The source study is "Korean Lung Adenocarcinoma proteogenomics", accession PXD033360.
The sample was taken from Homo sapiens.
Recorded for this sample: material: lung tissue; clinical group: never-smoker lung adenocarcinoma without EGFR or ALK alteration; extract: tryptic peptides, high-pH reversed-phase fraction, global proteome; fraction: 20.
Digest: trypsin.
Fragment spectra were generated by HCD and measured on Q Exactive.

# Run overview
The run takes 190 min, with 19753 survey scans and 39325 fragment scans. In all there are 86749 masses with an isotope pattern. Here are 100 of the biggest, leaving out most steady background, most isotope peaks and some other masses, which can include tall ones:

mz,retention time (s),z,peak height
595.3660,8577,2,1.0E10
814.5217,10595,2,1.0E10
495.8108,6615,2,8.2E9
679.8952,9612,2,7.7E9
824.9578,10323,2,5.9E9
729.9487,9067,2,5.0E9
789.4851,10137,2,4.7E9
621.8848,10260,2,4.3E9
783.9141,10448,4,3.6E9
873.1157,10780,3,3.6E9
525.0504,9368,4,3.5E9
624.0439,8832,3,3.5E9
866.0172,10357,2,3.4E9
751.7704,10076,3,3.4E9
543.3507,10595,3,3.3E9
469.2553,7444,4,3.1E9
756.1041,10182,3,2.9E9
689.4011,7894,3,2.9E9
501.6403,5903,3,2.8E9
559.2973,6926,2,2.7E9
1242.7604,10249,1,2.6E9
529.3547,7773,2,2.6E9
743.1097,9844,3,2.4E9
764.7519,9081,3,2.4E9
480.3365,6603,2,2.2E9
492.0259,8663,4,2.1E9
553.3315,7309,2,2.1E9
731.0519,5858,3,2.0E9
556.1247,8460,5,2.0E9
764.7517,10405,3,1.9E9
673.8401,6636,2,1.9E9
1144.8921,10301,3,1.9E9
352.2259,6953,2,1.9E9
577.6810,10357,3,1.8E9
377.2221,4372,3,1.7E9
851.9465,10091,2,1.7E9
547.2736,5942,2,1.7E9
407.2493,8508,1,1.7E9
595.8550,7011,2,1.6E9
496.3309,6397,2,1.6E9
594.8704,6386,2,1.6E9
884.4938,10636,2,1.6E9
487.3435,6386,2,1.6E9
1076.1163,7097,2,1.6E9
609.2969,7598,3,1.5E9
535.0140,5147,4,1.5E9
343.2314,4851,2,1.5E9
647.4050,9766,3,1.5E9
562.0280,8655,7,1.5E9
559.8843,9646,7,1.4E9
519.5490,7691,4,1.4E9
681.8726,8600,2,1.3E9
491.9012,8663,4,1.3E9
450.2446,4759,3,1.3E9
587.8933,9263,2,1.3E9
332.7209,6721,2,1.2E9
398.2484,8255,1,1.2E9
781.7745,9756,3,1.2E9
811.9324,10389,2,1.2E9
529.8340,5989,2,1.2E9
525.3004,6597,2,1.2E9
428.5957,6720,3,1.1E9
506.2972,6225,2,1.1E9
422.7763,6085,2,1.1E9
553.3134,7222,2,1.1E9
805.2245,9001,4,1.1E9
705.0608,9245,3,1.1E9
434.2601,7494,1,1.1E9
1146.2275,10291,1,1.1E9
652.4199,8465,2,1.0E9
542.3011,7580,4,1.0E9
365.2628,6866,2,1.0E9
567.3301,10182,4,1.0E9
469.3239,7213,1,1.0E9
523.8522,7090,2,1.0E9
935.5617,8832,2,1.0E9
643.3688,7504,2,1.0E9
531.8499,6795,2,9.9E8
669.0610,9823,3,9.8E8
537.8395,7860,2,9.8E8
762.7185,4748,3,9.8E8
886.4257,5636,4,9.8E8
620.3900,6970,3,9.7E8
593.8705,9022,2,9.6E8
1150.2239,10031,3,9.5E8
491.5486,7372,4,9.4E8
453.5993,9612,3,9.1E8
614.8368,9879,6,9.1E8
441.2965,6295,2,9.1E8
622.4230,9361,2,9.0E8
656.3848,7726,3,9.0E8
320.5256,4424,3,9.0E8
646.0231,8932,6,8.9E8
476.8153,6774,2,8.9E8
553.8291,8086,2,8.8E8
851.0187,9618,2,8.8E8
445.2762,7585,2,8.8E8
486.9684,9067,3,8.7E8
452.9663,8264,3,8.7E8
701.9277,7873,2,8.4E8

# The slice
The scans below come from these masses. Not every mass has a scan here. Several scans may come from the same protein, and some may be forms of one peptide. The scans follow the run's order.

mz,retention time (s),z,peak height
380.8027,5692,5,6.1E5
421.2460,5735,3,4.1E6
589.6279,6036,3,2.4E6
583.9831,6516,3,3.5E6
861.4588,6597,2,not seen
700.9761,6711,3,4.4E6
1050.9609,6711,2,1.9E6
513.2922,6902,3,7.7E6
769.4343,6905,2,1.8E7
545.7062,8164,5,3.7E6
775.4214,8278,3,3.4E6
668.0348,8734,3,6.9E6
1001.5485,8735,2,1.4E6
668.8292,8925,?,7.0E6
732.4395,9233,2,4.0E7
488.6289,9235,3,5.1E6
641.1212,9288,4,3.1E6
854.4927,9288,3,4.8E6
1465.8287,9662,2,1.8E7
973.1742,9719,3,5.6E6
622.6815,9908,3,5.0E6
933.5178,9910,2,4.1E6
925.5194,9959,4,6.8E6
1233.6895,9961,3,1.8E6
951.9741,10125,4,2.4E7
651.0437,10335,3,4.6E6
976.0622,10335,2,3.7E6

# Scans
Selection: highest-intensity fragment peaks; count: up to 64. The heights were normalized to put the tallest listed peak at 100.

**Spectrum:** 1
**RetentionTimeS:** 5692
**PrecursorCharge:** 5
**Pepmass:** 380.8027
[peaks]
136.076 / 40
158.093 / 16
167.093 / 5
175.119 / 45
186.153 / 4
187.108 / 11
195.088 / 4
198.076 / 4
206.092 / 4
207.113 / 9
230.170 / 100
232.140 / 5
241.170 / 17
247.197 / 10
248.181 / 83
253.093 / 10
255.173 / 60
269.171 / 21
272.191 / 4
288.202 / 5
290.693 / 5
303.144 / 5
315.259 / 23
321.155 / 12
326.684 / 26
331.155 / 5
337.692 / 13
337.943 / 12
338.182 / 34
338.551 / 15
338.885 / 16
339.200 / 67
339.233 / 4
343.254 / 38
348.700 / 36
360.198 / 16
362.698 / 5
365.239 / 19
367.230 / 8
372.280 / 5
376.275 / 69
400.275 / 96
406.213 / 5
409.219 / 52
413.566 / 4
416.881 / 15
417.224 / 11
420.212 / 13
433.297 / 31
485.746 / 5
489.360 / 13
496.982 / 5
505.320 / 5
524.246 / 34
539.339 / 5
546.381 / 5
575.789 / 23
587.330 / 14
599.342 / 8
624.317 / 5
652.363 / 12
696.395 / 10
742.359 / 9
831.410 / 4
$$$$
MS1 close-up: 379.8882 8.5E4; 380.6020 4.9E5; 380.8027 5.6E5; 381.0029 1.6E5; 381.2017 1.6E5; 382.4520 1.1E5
First choice: [TMT6plex]-LGHDPYRLGHDAYR isolated at M+1
Est. probability: 99%
Annotated peaks: 175.119 [y1], 338.182 [y2], 409.219 [y3], 524.246 [y4], 331.155 [y5^2], 831.410 [y7], 575.789 [y9^2], 624.317 [y10^2], 343.254 [b1], 400.275 [b2], 269.171 [b3^2], 652.363 [b4], 326.684 [b4^2], 413.566 [b9^3], 158.093 [y1-NH3], 321.155 [y2-NH3], 485.746 [y8-NH3^2], 315.259 [a1], 372.280 [a2], 417.224 [PYR internal], 587.330 [PYRLG internal], 136.076 [Y immonium], 230.170 [cleaved tag]

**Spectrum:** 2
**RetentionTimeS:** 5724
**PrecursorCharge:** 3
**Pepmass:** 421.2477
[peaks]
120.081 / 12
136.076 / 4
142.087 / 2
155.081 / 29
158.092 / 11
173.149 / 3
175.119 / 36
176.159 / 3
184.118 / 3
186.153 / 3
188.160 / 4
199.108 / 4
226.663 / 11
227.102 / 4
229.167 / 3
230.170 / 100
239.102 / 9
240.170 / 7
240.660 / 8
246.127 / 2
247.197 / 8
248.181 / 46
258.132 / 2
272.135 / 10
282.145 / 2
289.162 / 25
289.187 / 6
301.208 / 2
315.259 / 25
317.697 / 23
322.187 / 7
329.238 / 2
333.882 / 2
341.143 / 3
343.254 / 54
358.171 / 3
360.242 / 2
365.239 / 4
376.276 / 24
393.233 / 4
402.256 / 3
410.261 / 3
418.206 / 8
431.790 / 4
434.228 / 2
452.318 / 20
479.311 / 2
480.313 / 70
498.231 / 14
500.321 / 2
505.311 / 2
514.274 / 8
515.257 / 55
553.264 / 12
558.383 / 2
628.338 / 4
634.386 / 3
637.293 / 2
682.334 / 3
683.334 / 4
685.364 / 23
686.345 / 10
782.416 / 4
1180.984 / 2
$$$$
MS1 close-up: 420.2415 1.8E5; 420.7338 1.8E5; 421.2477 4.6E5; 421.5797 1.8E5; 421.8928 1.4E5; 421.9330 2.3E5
First choice: [TMT6plex]-LHPGLPENR
Est. probability: 90%
Annotated peaks: 175.119 [y1], 289.162 [y2], 418.206 [y3], 515.257 [y4], 258.132 [y4^2], 628.338 [y5], 685.364 [y6], 782.416 [y7], 343.254 [b1], 480.313 [b2], 240.660 [b2^2], 289.187 [b3^2], 634.386 [b4], 317.697 [b4^2], 158.092 [y1-NH3], 272.135 [y2-NH3], 498.231 [y4-NH3], 315.259 [a1], 452.318 [a2], 155.081 [PG internal], 199.108 [PE-CO internal], 227.102 [PE internal], 341.143 [PEN internal], 230.170 [cleaved tag]

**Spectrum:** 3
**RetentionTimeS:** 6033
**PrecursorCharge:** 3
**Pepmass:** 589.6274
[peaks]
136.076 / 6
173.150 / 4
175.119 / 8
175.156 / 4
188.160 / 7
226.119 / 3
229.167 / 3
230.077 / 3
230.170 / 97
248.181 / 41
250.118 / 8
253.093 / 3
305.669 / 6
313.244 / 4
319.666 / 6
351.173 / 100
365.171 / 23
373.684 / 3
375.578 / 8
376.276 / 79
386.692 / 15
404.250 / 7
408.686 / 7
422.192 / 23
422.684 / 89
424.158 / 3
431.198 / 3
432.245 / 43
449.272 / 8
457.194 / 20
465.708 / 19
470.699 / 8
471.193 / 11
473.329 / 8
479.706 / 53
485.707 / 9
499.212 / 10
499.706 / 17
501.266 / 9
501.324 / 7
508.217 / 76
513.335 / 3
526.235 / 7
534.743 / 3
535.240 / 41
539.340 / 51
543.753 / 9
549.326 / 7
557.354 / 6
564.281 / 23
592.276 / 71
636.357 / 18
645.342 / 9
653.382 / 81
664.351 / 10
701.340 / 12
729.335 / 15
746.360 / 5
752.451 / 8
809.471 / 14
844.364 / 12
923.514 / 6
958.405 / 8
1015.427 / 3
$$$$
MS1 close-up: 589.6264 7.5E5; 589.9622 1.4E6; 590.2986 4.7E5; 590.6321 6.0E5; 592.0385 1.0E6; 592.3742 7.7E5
First choice: [TMT6plex]-W[Oxidation]C[Carbamidomethyl]HDNGVNYK[TMT6plex]
Est. probability: 90%
Annotated peaks: 376.276 [y1], 539.340 [y2], 653.382 [y3], 752.451 [y4], 809.471 [y5], 923.514 [y6], 432.245 [b1], 592.276 [b2], 729.335 [b3], 365.171 [b3^2], 844.364 [b4], 422.684 [b4^2], 958.405 [b5], 479.706 [b5^2], 1015.427 [b6], 508.217 [b6^2], 636.357 [y3-NH3], 470.699 [b5-H2O^2], 471.193 [b5-NH3^2], 499.212 [b6-H2O^2], 499.706 [b6-NH3^2], 404.250 [a1], 564.281 [a2], 701.340 [a3], 230.077 [DN internal], 253.093 [HD internal], 424.158 [HDNG internal], 136.076 [Y immonium], 230.170 [cleaved tag]

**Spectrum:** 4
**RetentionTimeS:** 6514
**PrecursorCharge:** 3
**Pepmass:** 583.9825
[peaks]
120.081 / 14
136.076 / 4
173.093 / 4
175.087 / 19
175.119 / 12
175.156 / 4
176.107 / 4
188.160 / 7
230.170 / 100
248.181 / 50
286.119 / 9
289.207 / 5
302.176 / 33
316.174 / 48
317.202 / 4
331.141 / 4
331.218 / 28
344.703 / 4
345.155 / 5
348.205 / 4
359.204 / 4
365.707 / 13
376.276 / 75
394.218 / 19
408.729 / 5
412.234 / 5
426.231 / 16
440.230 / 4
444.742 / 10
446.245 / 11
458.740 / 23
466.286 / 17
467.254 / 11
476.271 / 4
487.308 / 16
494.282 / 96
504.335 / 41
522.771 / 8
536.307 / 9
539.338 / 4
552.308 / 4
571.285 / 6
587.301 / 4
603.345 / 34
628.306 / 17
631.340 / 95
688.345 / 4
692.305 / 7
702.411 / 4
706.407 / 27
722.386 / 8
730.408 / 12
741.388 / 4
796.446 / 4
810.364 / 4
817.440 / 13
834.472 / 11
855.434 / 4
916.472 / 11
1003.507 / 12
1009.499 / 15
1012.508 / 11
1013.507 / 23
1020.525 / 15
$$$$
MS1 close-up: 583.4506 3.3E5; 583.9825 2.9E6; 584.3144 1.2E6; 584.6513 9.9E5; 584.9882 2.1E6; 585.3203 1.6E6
First choice: [TMT6plex]-TYHVGEQW[Oxidation]QK[TMT6plex]
Est. probability: 90%
Annotated peaks: 376.276 [y1], 504.335 [y2], 706.407 [y3], 834.472 [y4], 1020.525 [y6], 331.218 [b1], 494.282 [b2], 631.340 [b3], 316.174 [b3^2], 730.408 [b4], 365.707 [b4^2], 394.218 [b5^2], 916.472 [b6], 458.740 [b6^2], 522.771 [b7^2], 487.308 [y2-NH3], 817.440 [y4-NH3], 1003.507 [y6-NH3], 476.271 [b2-H2O], 466.286 [a2], 603.345 [a3], 702.411 [a4], 331.141 [QW[Oxidation] internal], 136.076 [Y immonium], 230.170 [cleaved tag]

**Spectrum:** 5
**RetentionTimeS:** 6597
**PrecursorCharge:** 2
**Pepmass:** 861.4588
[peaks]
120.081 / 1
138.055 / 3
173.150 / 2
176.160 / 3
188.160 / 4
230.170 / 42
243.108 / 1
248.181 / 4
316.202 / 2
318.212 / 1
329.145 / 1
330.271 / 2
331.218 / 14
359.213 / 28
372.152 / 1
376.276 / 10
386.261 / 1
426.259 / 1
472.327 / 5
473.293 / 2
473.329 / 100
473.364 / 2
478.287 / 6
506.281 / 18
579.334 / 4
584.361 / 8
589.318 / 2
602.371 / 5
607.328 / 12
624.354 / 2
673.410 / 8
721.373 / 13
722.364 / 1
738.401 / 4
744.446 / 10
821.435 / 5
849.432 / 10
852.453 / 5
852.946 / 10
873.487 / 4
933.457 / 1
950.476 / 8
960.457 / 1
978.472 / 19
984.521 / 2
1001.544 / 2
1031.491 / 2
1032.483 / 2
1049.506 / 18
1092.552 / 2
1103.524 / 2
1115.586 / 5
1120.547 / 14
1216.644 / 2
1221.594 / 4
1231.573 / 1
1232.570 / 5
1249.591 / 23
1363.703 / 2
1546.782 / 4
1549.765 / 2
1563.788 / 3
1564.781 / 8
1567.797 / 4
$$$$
First choice: [TMT6plex]-EFTNQEAAEPK[TMT6plex]
Est. probability: 99%
Annotated peaks: 376.276 [y1], 473.329 [y2], 602.371 [y3], 673.410 [y4], 744.446 [y5], 873.487 [y6], 1001.544 [y7], 1115.586 [y8], 1216.644 [y9], 1363.703 [y10], 359.213 [b1], 506.281 [b2], 607.328 [b3], 721.373 [b4], 849.432 [b5], 978.472 [b6], 1049.506 [b7], 1120.547 [b8], 1249.591 [b9], 584.361 [y3-H2O], 984.521 [y7-NH3], 589.318 [b3-H2O], 960.457 [b6-H2O], 1031.491 [b7-H2O], 1032.483 [b7-NH3], 1103.524 [b8-NH3], 1231.573 [b9-H2O], 1232.570 [b9-NH3], 331.218 [a1], 478.287 [a2], 579.334 [a3], 821.435 [a5], 950.476 [a6], 1092.552 [a8], 1221.594 [a9], 852.453 [p-H2O^2], 852.946 [p-NH3^2], 243.108 [NQ internal], 329.145 [QEA internal], 372.152 [NQE internal], 120.081 [F immonium], 230.170 [cleaved tag]

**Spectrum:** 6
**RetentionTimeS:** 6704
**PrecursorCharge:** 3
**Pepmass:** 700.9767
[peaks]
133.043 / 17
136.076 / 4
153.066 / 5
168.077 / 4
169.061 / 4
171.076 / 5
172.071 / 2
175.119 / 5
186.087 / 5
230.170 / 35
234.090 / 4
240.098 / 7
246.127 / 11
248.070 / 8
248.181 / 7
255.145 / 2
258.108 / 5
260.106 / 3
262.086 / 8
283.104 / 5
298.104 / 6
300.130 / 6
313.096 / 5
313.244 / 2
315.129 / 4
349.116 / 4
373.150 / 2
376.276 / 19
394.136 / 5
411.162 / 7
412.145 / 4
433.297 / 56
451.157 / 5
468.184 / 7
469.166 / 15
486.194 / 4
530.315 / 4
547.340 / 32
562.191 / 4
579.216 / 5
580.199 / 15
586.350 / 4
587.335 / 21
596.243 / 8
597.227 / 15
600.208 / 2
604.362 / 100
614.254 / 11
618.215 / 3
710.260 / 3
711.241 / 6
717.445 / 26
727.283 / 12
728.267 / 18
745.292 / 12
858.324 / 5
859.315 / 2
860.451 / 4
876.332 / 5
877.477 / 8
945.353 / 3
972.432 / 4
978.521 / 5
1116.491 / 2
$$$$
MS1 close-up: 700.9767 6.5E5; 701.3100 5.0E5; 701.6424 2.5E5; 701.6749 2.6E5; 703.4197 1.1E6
First choice: QGENGQMMSC[Carbamidomethyl]TC[Carbamidomethyl]LGNGK[TMT6plex]
Est. probability: 99%
Annotated peaks: 376.276 [y1], 433.297 [y2], 547.340 [y3], 604.362 [y4], 717.445 [y5], 877.477 [y6], 978.521 [y7], 186.087 [b2], 315.129 [b3], 486.194 [b5], 614.254 [b6], 745.292 [b7], 876.332 [b8], 530.315 [y3-NH3], 586.350 [y4-H2O], 587.335 [y4-NH3], 860.451 [y6-NH3], 168.077 [b2-H2O], 169.061 [b2-NH3], 298.104 [b3-NH3], 411.162 [b4-H2O], 412.145 [b4-NH3], 468.184 [b5-H2O], 469.166 [b5-NH3], 596.243 [b6-H2O], 597.227 [b6-NH3], 727.283 [b7-H2O], 728.267 [b7-NH3], 858.324 [b8-H2O], 859.315 [b8-NH3], 945.353 [b9-H2O], 172.071 [NG internal], 234.090 [C[Carbamidomethyl]T-CO internal], 248.070 [SC[Carbamidomethyl] internal], 260.106 [QM internal], 262.086 [C[Carbamidomethyl]T internal], 300.130 [NGQ internal], 349.116 [SC[Carbamidomethyl]T internal], 133.043 [C(cam) immonium], 230.170 [cleaved tag]

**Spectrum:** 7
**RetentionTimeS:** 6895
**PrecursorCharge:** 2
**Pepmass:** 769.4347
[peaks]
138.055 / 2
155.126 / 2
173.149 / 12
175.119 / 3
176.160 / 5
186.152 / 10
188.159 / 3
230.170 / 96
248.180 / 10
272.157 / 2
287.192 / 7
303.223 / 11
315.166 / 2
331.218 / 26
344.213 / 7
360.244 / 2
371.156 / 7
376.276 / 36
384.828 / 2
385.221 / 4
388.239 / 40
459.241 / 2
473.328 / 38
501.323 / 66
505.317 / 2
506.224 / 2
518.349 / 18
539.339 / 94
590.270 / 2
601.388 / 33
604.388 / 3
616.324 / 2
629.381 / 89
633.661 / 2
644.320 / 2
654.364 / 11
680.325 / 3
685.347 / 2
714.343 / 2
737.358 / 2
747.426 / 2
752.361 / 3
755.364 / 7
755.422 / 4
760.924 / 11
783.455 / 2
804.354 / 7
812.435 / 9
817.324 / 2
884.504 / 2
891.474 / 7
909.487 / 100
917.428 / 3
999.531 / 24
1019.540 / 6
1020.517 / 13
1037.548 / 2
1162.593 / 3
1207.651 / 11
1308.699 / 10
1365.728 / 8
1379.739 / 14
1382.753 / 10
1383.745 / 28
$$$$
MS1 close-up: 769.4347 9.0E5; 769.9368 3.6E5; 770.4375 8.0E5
First choice: [TMT6plex]-TGLQPGTDYK[TMT6plex]
Est. probability: 99%
Annotated peaks: 376.276 [y1], 539.339 [y2], 654.364 [y3], 812.435 [y5], 909.487 [y6], 1037.548 [y7], 1207.651 [y9], 331.218 [b1], 388.239 [b2], 501.323 [b3], 629.381 [b4], 783.455 [b6], 884.504 [b7], 999.531 [b8], 1162.593 [b9], 891.474 [y6-H2O], 1019.540 [y7-H2O], 1020.517 [y7-NH3], 303.223 [a1], 360.244 [a2], 473.328 [a3], 601.388 [a4], 760.924 [p-NH3^2], 371.156 [PGTD internal], 230.170 [cleaved tag]

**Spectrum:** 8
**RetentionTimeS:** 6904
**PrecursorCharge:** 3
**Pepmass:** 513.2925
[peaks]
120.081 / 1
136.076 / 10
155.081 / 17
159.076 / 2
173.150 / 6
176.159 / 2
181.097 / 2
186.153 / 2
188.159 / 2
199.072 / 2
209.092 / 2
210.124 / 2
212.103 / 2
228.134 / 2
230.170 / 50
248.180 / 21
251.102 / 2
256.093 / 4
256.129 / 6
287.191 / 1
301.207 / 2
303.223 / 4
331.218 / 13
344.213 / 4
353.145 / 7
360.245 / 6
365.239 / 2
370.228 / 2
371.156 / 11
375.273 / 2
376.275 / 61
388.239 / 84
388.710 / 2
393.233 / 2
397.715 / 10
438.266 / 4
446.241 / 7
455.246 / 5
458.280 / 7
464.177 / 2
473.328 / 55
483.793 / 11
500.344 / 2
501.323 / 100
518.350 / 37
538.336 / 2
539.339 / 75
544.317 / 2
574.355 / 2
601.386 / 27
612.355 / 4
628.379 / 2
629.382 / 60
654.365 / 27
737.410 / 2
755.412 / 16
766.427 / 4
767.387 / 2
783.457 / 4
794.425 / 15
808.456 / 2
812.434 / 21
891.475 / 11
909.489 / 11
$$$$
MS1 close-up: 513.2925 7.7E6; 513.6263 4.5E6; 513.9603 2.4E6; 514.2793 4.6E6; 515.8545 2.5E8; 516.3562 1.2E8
Same neutral mass as scan 7, at another charge and at about the same time. Recurring here: that scan's b3, b4, b6, y1, y2, y3, y5 and y6.
First choice: [TMT6plex]-TGLQPGTDYK[TMT6plex]
Est. probability: 99%
Annotated peaks: 376.275 [y1], 539.339 [y2], 654.365 [y3], 755.412 [y4], 812.434 [y5], 909.489 [y6], 455.246 [y6^2], 331.218 [b1], 388.239 [b2], 501.323 [b3], 629.382 [b4], 783.457 [b6], 737.410 [y4-H2O], 794.425 [y5-H2O], 397.715 [y5-H2O^2], 891.475 [y6-H2O], 446.241 [y6-H2O^2], 370.228 [b2-H2O], 612.355 [b4-NH3], 766.427 [b6-NH3], 303.223 [a1], 360.245 [a2], 473.328 [a3], 601.386 [a4], 155.081 [PG internal], 159.076 [GT internal], 256.129 [PGT internal], 371.156 [PGTD internal], 136.076 [Y immonium], 230.170 [cleaved tag]

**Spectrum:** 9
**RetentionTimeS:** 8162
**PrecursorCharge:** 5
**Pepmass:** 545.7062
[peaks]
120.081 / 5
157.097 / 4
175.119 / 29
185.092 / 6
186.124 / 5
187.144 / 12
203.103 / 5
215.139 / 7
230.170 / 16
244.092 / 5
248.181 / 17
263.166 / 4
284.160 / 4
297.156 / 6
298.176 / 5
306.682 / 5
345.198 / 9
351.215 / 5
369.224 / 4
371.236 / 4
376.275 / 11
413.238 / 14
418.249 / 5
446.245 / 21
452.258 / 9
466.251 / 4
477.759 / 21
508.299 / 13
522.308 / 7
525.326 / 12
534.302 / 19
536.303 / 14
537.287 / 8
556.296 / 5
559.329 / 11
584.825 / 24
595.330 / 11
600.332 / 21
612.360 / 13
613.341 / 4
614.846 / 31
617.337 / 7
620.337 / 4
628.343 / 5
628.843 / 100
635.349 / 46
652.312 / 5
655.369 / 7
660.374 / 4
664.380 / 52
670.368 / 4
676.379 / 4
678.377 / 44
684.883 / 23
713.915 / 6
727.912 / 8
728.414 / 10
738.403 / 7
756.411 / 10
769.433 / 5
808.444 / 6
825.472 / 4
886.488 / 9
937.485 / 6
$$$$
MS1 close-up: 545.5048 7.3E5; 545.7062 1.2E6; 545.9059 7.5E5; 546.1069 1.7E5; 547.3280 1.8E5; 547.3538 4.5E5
First choice: [TMT6plex]-DTLTSRPAQGVVTTLENVSPPRR isolated at M+1
Est. probability: 99%
Annotated peaks: 175.119 [y1], 525.326 [y4], 263.166 [y4^2], 612.360 [y5], 306.682 [y5^2], 825.472 [y7], 413.238 [y7^2], 477.759 [y8^2], 534.302 [y9^2], 584.825 [y10^2], 635.349 [y11^2], 684.883 [y12^2], 345.198 [b1], 446.245 [b2], 559.329 [b3], 660.374 [b4], 452.258 [b6^2], 536.303 [b8^2], 600.332 [b9^2], 628.843 [b10^2], 678.377 [b11^2], 727.912 [b12^2], 508.299 [y4-NH3], 595.330 [y5-NH3], 808.444 [y7-NH3], 937.485 [y8-NH3], 886.488 [b6-NH3], 769.433 [b13-H2O^2], 418.249 [a2], 157.097 [GV internal], 185.092 [SP internal], 187.144 [TL-CO internal], 203.103 [TT internal], 215.139 [TL internal], 244.092 [EN internal], 284.160 [VSP internal], 297.156 [PAQ internal], 351.215 [PPR internal], 230.170 [cleaved tag], 728.414 [b12^2 13C]

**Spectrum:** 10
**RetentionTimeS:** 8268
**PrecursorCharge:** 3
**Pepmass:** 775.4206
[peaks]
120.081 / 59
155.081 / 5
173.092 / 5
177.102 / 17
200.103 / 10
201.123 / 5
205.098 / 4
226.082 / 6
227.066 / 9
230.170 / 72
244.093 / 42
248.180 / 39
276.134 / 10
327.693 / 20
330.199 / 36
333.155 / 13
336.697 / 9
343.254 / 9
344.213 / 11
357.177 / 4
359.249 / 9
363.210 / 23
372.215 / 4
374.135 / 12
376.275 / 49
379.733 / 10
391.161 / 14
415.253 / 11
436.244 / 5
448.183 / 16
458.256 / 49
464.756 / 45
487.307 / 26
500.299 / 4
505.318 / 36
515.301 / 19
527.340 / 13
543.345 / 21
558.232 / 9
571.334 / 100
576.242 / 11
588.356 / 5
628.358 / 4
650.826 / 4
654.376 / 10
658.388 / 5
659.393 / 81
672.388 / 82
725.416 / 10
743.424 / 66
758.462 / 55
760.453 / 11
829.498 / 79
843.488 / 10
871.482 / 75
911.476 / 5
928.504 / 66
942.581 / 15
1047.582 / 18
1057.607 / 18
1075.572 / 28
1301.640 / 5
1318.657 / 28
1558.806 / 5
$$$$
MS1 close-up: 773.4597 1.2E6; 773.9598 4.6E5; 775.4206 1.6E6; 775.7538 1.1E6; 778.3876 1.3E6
First choice: [TMT6plex]-NNITAQGFQDIAVAM[Oxidation]EK[TMT6plex]
Est. probability: 90%
Annotated peaks: 376.275 [y1], 505.318 [y2], 344.213 [b1], 458.256 [b2], 571.334 [b3], 672.388 [b4], 743.424 [b5], 871.482 [b6], 928.504 [b7], 1075.572 [b8], 1318.657 [b10], 359.249 [y1-NH3], 487.307 [y2-H2O], 588.356 [y3-CH4SO], 659.393 [y4-CH4SO], 758.462 [y5-CH4SO], 829.498 [y6-CH4SO], 942.581 [y7-CH4SO], 1057.607 [y8-CH4SO], 654.376 [b4-H2O], 725.416 [b5-H2O], 911.476 [b7-NH3], 1301.640 [b10-NH3], 543.345 [a3], 843.488 [a6], 1047.582 [a8], 155.081 [TA-H2O internal], 173.092 [TA internal], 177.102 [GF-CO internal], 200.103 [AQ internal], 205.098 [GF internal], 244.093 [QD internal], 276.134 [FQ internal], 333.155 [QGF internal], 357.177 [QDI internal], 391.161 [FQD internal], 448.183 [GFQD internal], 120.081 [F immonium], 230.170 [cleaved tag]

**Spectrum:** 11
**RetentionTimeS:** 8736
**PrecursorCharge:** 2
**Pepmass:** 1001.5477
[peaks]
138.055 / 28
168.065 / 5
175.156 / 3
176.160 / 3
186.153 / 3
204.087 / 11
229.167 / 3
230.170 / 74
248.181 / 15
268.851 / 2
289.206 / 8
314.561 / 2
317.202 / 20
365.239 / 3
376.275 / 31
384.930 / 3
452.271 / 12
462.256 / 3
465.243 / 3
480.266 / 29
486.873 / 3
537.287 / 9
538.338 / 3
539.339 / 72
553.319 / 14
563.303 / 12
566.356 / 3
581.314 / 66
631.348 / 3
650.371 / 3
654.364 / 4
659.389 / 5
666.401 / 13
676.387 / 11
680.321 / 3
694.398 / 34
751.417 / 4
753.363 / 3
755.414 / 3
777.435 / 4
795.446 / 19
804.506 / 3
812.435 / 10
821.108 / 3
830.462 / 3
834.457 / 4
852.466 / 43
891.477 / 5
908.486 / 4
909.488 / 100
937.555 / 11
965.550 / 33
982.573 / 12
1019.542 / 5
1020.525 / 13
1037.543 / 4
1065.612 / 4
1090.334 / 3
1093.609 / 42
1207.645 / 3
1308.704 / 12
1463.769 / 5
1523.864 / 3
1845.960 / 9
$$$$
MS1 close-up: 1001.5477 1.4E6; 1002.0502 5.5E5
Against scan 8, this peptide measures about 464.23 Da heavier. Shared peaks include that scan's y1, y2, y3, y4, y5 and y6. Shifted by that mass: scan 8's b1 to 795.446 (b5 here), b2 to 852.466 (b6 here), b3 to 965.550 (b7 here), b4 to 1093.609 (b8 here).
First choice: [TMT6plex]-SYTITGLQPGTDYK[TMT6plex]
Est. probability: 99%
Annotated peaks: 376.275 [y1], 539.339 [y2], 654.364 [y3], 755.414 [y4], 812.435 [y5], 909.488 [y6], 1037.543 [y7], 1207.645 [y9], 1308.704 [y10], 317.202 [b1], 480.266 [b2], 581.314 [b3], 694.398 [b4], 795.446 [b5], 852.466 [b6], 965.550 [b7], 1093.609 [b8], 1463.769 [b12], 891.477 [y6-H2O], 1019.542 [y7-H2O], 1020.525 [y7-NH3], 462.256 [b2-H2O], 563.303 [b3-H2O], 676.387 [b4-H2O], 777.435 [b5-H2O], 834.457 [b6-H2O], 289.206 [a1], 452.271 [a2], 553.319 [a3], 666.401 [a4], 937.555 [a7], 1065.612 [a8], 230.170 [cleaved tag]

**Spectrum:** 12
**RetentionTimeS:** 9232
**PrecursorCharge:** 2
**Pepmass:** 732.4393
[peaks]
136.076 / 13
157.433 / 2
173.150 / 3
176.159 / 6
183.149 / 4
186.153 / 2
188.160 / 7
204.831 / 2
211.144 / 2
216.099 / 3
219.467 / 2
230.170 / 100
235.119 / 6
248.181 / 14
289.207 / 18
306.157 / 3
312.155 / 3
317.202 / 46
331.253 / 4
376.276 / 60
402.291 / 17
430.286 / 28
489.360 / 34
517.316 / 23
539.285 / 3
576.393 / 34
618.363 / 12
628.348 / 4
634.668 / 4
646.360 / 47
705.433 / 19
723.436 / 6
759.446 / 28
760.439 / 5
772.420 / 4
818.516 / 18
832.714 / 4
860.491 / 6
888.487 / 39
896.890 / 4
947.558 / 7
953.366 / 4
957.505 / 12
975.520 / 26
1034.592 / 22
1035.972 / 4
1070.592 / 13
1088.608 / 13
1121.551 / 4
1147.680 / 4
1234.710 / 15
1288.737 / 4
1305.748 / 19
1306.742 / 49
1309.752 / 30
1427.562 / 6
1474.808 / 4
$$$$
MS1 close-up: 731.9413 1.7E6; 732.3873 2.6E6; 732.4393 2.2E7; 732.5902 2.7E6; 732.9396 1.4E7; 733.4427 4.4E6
First choice: [TMT6plex]-SLSELESLK[TMT6plex]
Est. probability: 99%
Annotated peaks: 376.276 [y1], 489.360 [y2], 576.393 [y3], 705.433 [y4], 818.516 [y5], 947.558 [y6], 1034.592 [y7], 1147.680 [y8], 317.202 [b1], 430.286 [b2], 517.316 [b3], 646.360 [b4], 759.446 [b5], 888.487 [b6], 975.520 [b7], 1088.608 [b8], 628.348 [b4-H2O], 957.505 [b7-H2O], 1070.592 [b8-H2O], 289.207 [a1], 402.291 [a2], 618.363 [a4], 860.491 [a6], 723.436 [p-H2O^2], 230.170 [cleaved tag]

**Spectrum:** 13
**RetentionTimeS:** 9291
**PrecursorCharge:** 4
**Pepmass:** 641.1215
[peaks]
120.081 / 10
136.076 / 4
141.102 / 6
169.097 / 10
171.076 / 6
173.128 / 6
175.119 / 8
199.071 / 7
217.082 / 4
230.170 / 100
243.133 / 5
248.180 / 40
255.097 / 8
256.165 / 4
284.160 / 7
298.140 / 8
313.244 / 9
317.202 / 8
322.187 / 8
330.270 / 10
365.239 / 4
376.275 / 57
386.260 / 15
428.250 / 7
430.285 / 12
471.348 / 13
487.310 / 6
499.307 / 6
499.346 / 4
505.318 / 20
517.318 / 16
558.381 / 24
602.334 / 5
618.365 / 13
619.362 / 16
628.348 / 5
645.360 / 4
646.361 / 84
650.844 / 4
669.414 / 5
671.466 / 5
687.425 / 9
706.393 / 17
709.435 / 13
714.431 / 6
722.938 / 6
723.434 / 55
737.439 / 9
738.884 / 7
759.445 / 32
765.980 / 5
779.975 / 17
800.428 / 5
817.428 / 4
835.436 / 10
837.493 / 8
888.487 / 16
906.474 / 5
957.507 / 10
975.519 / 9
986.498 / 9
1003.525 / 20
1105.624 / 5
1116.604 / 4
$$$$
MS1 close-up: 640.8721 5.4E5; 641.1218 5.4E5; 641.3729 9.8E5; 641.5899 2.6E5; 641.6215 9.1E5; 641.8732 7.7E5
Compared with scan 12, this peptide measures about 1097.59 Da heavier. Recurring here: that scan's b1, b2, b3, b4, b5, b6, b7 and y1.
First choice: [TMT6plex]-SLSELESLK[TMT6plex]LPAESNEK[TMT6plex]
Est. probability: 99%
Annotated peaks: 376.275 [y1], 505.318 [y2], 619.362 [y3], 706.393 [y4], 835.436 [y5], 906.474 [y6], 1003.525 [y7], 1116.604 [y8], 737.439 [y9^2], 837.493 [y11^2], 317.202 [b1], 430.285 [b2], 517.318 [b3], 646.361 [b4], 759.445 [b5], 888.487 [b6], 975.519 [b7], 723.434 [b9^2], 779.975 [b10^2], 487.310 [y2-H2O], 602.334 [y3-NH3], 817.428 [y5-H2O], 986.498 [y7-NH3], 499.307 [b3-H2O], 628.348 [b4-H2O], 957.507 [b7-H2O], 714.431 [b9-H2O^2], 618.365 [a4], 141.102 [PA-CO internal], 169.097 [PA internal], 199.071 [SE-H2O internal], 217.082 [SE internal], 243.133 [EL internal], 298.140 [PAE internal], 471.348 [LK[TMT6plex] internal], 558.381 [SLK[TMT6plex] internal], 671.466 [SLK[TMT6plex]L internal], 687.425 [ESLK[TMT6plex] internal], 230.170 [cleaved tag]

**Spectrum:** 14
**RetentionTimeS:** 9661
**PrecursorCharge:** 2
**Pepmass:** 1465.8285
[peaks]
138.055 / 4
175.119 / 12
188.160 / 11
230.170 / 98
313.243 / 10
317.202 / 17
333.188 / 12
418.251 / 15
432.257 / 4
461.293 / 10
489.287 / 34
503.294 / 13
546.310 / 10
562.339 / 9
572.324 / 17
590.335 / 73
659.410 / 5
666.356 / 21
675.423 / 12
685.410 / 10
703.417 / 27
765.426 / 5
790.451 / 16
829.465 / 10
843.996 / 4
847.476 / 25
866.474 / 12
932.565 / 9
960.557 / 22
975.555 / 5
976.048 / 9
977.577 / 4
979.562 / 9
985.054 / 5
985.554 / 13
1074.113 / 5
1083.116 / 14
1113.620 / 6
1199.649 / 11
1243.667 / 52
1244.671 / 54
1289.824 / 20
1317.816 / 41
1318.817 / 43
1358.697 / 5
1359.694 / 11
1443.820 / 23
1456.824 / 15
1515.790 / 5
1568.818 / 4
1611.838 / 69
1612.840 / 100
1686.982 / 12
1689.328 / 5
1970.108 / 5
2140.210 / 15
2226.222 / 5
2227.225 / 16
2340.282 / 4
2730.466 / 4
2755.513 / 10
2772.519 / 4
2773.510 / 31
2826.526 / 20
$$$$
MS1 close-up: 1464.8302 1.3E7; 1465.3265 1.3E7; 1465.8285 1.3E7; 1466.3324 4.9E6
First choice: [TMT6plex]-STATISGLK[TMT6plex]PGVDYTITVYAVTGR isolated at M+2
Est. probability: 99%
Annotated peaks: 175.119 [y1], 333.188 [y3], 432.257 [y4], 503.294 [y5], 666.356 [y6], 765.426 [y7], 866.474 [y8], 979.562 [y9], 1243.667 [y11], 1358.697 [y12], 1611.838 [y15], 985.054 [y16^2], 2226.222 [y19], 1113.620 [y19^2], 317.202 [b1], 418.251 [b2], 489.287 [b3], 590.335 [b4], 703.417 [b5], 790.451 [b6], 847.476 [b7], 960.557 [b8], 1317.816 [b9], 975.555 [b15^2], 976.048 [y16-H2O^2], 572.324 [b4-H2O], 685.410 [b5-H2O], 829.465 [b7-H2O], 1074.113 [b17-NH3^2], 461.293 [a3], 562.339 [a4], 675.423 [a5], 932.565 [a8], 1289.824 [a9], 230.170 [cleaved tag], 985.554 [y16^2 13C], 1244.671 [y11 13C], 1318.817 [b9 13C], 1359.694 [y12 13C], 1612.840 [y15 13C], 2227.225 [y19 13C]

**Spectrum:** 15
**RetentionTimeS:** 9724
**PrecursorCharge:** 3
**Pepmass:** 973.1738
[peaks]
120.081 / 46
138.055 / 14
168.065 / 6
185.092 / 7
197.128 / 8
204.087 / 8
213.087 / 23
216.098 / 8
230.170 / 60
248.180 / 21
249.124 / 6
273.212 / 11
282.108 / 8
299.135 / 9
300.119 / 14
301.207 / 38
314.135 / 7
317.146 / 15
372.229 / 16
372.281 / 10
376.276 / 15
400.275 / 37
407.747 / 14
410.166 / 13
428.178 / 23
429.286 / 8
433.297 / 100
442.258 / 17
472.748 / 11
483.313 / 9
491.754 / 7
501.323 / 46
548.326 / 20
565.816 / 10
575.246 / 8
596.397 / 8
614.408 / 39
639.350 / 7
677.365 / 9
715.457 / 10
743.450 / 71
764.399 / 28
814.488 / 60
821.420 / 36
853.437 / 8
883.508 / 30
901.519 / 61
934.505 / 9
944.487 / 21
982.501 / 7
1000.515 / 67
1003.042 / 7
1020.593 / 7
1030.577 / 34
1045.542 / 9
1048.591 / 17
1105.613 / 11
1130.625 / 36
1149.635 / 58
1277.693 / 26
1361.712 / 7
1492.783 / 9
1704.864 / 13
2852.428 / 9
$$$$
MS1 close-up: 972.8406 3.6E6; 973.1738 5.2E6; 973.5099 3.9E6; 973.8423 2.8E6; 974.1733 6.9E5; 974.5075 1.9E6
First choice: [TMT6plex]-AVTLEASFTPDSQFIM[Oxidation]IGSEDGK[TMT6plex]
Est. probability: 90%
Annotated peaks: 376.276 [y1], 433.297 [y2], 548.326 [y3], 677.365 [y4], 764.399 [y5], 821.420 [y6], 934.505 [y7], 301.207 [b1], 400.275 [b2], 501.323 [b3], 614.408 [b4], 743.450 [b5], 814.488 [b6], 901.519 [b7], 1048.591 [b8], 1149.635 [b9], 1361.712 [b11], 1130.625 [y9-CH4SO], 1277.693 [y10-CH4SO], 1492.783 [y12-CH4SO], 1704.864 [y14-CH4SO], 483.313 [b3-H2O], 596.397 [b4-H2O], 883.508 [b7-H2O], 1030.577 [b8-H2O], 273.212 [a1], 372.281 [a2], 715.457 [a5], 1020.593 [a8], 185.092 [PD-CO internal], 213.087 [PD internal], 216.098 [SQ internal], 249.124 [FT internal], 282.108 [PDS-H2O internal], 300.119 [PDS internal], 314.135 [TPD internal], 428.178 [PDSQ internal], 575.246 [PDSQF internal], 120.081 [F immonium], 230.170 [cleaved tag]

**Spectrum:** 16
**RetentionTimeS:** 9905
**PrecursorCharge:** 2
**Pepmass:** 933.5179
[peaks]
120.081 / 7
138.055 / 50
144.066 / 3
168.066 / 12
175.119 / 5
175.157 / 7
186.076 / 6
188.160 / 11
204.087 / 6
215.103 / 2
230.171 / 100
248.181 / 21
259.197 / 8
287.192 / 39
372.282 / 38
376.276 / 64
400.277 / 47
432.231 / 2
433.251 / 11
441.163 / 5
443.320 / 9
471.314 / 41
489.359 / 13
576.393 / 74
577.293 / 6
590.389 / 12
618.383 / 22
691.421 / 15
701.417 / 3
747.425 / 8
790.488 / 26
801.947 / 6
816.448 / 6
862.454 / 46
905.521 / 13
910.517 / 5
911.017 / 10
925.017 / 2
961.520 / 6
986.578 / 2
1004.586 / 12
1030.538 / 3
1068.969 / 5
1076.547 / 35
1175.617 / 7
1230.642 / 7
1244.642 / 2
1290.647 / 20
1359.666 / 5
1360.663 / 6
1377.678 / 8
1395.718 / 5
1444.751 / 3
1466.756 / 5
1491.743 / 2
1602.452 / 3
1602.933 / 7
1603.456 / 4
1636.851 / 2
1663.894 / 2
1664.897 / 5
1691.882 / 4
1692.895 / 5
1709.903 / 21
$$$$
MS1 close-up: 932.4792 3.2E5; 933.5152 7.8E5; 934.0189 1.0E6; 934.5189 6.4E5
First choice: [TMT6plex]-GLAFT[Formyl]DVDVDSIK[TMT6plex]
Est. probability: 90%
Annotated peaks: 376.276 [y1], 489.359 [y2], 576.393 [y3], 691.421 [y4], 790.488 [y5], 905.521 [y6], 1004.586 [y7], 1395.718 [y10], 1466.756 [y11], 287.192 [b1], 400.277 [b2], 471.314 [b3], 618.383 [b4], 747.425 [b5], 862.454 [b6], 961.520 [b7], 1076.547 [b8], 1175.617 [b9], 1290.647 [b10], 1377.678 [b11], 986.578 [y7-H2O], 1230.642 [y9-H2O], 1359.666 [b11-H2O], 259.197 [a1], 372.282 [a2], 443.320 [a3], 590.389 [a4], 215.103 [DV internal], 120.081 [F immonium], 230.171 [cleaved tag], 1360.663 [b11-H2O 13C]

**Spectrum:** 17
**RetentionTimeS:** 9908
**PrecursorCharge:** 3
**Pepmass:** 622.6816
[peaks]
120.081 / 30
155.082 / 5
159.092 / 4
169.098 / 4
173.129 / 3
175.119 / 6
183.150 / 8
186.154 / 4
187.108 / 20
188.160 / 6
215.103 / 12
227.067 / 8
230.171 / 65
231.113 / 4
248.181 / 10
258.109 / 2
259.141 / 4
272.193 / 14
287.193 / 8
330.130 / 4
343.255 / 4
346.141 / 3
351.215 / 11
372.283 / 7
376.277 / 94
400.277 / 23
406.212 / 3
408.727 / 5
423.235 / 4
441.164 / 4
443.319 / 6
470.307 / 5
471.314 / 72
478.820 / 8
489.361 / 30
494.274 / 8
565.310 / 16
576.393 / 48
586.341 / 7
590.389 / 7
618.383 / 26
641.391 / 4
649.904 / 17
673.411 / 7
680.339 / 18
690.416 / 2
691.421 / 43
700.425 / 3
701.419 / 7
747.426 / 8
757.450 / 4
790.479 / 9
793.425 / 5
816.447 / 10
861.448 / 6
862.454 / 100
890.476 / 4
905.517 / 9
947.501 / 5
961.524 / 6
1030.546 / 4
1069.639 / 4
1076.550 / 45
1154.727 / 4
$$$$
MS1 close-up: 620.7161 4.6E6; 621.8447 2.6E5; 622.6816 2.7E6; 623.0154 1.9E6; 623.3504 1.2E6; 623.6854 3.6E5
Same neutral mass as scan 16, in a different charge state and at about the same time. Shared peaks include scan 16's b6, b7, b8, y1, y2, y3, y4 and y6.
First choice: [TMT6plex]-GLAFT[Formyl]DVDVDSIK[TMT6plex]
Est. probability: 90%
Annotated peaks: 376.277 [y1], 489.361 [y2], 576.393 [y3], 691.421 [y4], 905.517 [y6], 287.193 [b1], 400.277 [b2], 471.314 [b3], 618.383 [b4], 747.426 [b5], 862.454 [b6], 961.524 [b7], 1076.550 [b8], 673.411 [y4-H2O], 372.283 [a2], 443.319 [a3], 590.389 [a4], 187.108 [DV-CO internal], 215.103 [DV internal], 330.130 [DVD internal], 120.081 [F immonium], 230.171 [cleaved tag]

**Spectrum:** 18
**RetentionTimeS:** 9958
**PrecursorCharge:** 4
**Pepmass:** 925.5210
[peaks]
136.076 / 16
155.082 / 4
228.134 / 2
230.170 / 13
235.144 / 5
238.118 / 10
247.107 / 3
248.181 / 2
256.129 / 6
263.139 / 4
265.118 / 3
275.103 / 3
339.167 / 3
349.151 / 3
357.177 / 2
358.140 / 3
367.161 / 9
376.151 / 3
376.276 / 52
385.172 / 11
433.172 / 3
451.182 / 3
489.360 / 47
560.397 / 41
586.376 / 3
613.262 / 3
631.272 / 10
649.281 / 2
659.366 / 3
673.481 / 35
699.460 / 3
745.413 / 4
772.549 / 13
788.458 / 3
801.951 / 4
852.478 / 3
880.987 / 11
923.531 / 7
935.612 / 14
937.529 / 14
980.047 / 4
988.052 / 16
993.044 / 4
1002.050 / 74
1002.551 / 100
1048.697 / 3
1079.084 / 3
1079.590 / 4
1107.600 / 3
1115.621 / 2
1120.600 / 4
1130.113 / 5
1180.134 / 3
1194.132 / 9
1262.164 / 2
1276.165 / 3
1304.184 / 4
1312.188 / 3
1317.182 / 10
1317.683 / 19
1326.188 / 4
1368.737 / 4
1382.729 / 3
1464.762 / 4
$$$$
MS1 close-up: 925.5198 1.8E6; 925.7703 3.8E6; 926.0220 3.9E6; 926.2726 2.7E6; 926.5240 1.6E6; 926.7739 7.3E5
First choice: EVVPRPRPGVTEATITGLEPGTEYTIYVIALK[TMT6plex]
Est. probability: 99%
Annotated peaks: 376.276 [y1], 489.360 [y2], 560.397 [y3], 673.481 [y4], 772.549 [y5], 935.612 [y6], 1048.697 [y7], 659.366 [b12^2], 745.413 [b14^2], 801.951 [b15^2], 852.478 [b16^2], 880.987 [b17^2], 937.529 [b18^2], 1002.050 [b19^2], 1079.084 [b21^2], 1194.132 [b23^2], 1326.188 [b25^2], 1382.729 [b26^2], 993.044 [b19-H2O^2], 1120.600 [b22-H2O^2], 1317.182 [b25-H2O^2], 1317.683 [b25-NH3^2], 155.082 [PG internal], 235.144 [YV-CO internal], 238.118 [PGT-H2O internal], 247.107 [YT-H2O internal], 256.129 [PGT internal], 263.139 [YV internal], 265.118 [YT internal], 385.172 [EPGT internal], 451.182 [GTEY internal], 649.281 [PGTEYT internal], 136.076 [Y immonium], 230.170 [cleaved tag], 1002.551 [b19^2 13C], 1079.590 [b21^2 13C]

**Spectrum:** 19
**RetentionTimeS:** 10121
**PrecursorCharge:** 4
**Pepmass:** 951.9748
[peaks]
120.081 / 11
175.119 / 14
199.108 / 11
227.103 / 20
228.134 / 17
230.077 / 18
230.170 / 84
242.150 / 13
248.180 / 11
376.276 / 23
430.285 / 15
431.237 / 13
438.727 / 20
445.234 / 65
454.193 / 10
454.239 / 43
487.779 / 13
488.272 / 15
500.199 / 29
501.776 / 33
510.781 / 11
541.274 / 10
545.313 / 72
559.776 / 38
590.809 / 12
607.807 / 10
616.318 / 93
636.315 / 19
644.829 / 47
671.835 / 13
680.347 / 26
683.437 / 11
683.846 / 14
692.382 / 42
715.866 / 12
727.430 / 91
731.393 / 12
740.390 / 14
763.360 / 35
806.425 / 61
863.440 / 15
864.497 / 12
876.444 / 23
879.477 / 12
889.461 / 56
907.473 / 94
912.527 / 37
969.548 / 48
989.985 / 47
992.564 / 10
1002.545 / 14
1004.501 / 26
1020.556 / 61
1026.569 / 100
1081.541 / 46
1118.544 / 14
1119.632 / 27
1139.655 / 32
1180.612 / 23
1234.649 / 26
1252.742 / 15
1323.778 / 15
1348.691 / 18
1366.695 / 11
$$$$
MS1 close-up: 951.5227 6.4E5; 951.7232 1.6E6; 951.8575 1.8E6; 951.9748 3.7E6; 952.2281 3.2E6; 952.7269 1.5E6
First choice: [TMT6plex]-SLDFNTLVDNISVDPETGDLWVGC[Carbamidomethyl]HPNGM[Oxidation]K[TMT6plex]
Est. probability: 90%
Annotated peaks: 376.276 [y1], 430.285 [b2], 545.313 [b3], 692.382 [b4], 806.425 [b5], 907.473 [b6], 1020.556 [b7], 1119.632 [b8], 1234.649 [b9], 1348.691 [b10], 727.430 [y5-CH4SO], 1081.541 [y8-CH4SO], 1180.612 [y9-CH4SO], 1366.695 [y10-CH4SO], 889.461 [b6-H2O], 1002.545 [b7-H2O], 879.477 [a6], 992.564 [a7], 500.199 [PETGD internal], 120.081 [F immonium], 230.170 [cleaved tag]

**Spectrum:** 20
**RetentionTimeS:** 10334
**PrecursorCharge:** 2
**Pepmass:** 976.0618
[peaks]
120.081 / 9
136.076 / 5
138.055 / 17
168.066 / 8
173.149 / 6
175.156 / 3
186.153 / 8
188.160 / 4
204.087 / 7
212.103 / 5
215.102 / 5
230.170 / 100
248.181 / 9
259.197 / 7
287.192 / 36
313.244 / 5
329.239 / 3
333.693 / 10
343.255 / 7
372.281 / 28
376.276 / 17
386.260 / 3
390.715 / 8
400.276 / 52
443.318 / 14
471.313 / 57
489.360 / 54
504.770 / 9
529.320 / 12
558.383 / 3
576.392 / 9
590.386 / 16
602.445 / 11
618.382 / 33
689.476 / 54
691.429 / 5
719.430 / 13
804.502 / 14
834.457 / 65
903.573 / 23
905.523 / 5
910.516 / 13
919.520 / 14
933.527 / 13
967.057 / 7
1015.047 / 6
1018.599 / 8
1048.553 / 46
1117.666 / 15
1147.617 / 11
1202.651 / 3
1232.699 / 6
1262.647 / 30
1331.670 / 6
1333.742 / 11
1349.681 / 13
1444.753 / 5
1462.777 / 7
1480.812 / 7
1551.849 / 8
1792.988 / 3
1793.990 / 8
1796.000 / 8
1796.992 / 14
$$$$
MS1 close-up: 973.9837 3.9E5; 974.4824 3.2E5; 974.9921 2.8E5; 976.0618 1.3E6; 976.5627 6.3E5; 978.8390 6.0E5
Against scan 17, this peptide measures about 85.09 Da heavier. The peaks in common include scan 17's b1, b2, b3 and b4.
First choice: [TMT6plex]-GLAFTDVDVDSIK[TMT6plex]I
Est. probability: 99%
Annotated peaks: 489.360 [y2], 602.445 [y3], 689.476 [y4], 804.502 [y5], 903.573 [y6], 1018.599 [y7], 1117.666 [y8], 1232.699 [y9], 1333.742 [y10], 1480.812 [y11], 1551.849 [y12], 287.192 [b1], 400.276 [b2], 471.313 [b3], 618.382 [b4], 719.430 [b5], 834.457 [b6], 933.527 [b7], 1048.553 [b8], 1147.617 [b9], 1262.647 [b10], 1349.681 [b11], 1462.777 [b12], 910.516 [b13^2], 1331.670 [b11-H2O], 1444.753 [b12-H2O], 259.197 [a1], 372.281 [a2], 443.318 [a3], 590.386 [a4], 967.057 [p-H2O^2], 215.102 [DV internal], 558.383 [SIK[TMT6plex] internal], 120.081 [F immonium], 230.170 [cleaved tag]

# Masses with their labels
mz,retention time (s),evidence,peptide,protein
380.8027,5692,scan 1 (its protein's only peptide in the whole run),[TMT6plex]-LGHDPYRLGHDAYR isolated at M+1,SON (rests on one peptide)
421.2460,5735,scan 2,[TMT6plex]-LHPGLPENR,CARMIL1
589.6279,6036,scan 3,[TMT6plex]-W[Oxidation]C[Carbamidomethyl]HDNGVNYK[TMT6plex],FN1
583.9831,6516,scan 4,[TMT6plex]-TYHVGEQW[Oxidation]QK[TMT6plex],FN1
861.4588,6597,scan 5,[TMT6plex]-EFTNQEAAEPK[TMT6plex],LRRFIP1
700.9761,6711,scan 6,QGENGQMMSC[Carbamidomethyl]TC[Carbamidomethyl]LGNGK[TMT6plex],FN1
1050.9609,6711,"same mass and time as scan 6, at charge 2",QGENGQMMSC[Carbamidomethyl]TC[Carbamidomethyl]LGNGK[TMT6plex],FN1
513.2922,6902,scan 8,[TMT6plex]-TGLQPGTDYK[TMT6plex],FN1
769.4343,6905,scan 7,[TMT6plex]-TGLQPGTDYK[TMT6plex],FN1
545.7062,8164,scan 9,[TMT6plex]-DTLTSRPAQGVVTTLENVSPPRR isolated at M+1,FN1
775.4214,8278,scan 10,[TMT6plex]-NNITAQGFQDIAVAM[Oxidation]EK[TMT6plex],CARMIL1
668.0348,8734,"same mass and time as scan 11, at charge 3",[TMT6plex]-SYTITGLQPGTDYK[TMT6plex],FN1
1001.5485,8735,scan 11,[TMT6plex]-SYTITGLQPGTDYK[TMT6plex],FN1
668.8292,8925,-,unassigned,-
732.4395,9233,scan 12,[TMT6plex]-SLSELESLK[TMT6plex],OSBP
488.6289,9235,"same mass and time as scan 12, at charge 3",[TMT6plex]-SLSELESLK[TMT6plex],OSBP
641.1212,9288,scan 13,[TMT6plex]-SLSELESLK[TMT6plex]LPAESNEK[TMT6plex],OSBP
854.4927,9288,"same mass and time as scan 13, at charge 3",[TMT6plex]-SLSELESLK[TMT6plex]LPAESNEK[TMT6plex],OSBP
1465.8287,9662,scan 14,[TMT6plex]-STATISGLK[TMT6plex]PGVDYTITVYAVTGR isolated at M+2,FN1
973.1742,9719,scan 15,[TMT6plex]-AVTLEASFTPDSQFIM[Oxidation]IGSEDGK[TMT6plex],WDR82
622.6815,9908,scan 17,[TMT6plex]-GLAFT[Formyl]DVDVDSIK[TMT6plex],FN1
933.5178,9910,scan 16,[TMT6plex]-GLAFT[Formyl]DVDVDSIK[TMT6plex],FN1
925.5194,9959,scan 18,EVVPRPRPGVTEATITGLEPGTEYTIYVIALK[TMT6plex],FN1
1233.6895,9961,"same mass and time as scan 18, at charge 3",EVVPRPRPGVTEATITGLEPGTEYTIYVIALK[TMT6plex],FN1
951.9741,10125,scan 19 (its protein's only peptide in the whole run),[TMT6plex]-SLDFNTLVDNISVDPETGDLWVGC[Carbamidomethyl]HPNGM[Oxidation]K[TMT6plex],PON1 (rests on one peptide)
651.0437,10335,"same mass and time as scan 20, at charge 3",[TMT6plex]-GLAFTDVDVDSIK[TMT6plex]I,FN1
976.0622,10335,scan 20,[TMT6plex]-GLAFTDVDVDSIK[TMT6plex]I,FN1

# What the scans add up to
- Scans 2 and 10: 2 peptides of F-actin-uncapping protein LRRC16A (CARMIL1, Q5VZK9). These scans cover residues 609-625 and 1215-1223 of its 1371 residues.
- Scans 3, 4, 6, 7, 8, 9, 11, 14, 16, 17, 18 and 20: 10 peptides of Fibronectin (FN1, P02751). These scans cover residues 1592-1615, 1728-1741, 1888-1910, 1958-1971, 2037-2068, 2341-2350, 2358-2374 and 2392-2401 of its 2477 residues.
- Scans 12 and 13: 2 peptides of Oxysterol-binding protein 1 (OSBP, P22059). These scans cover residues 238-254 of its 807 residues.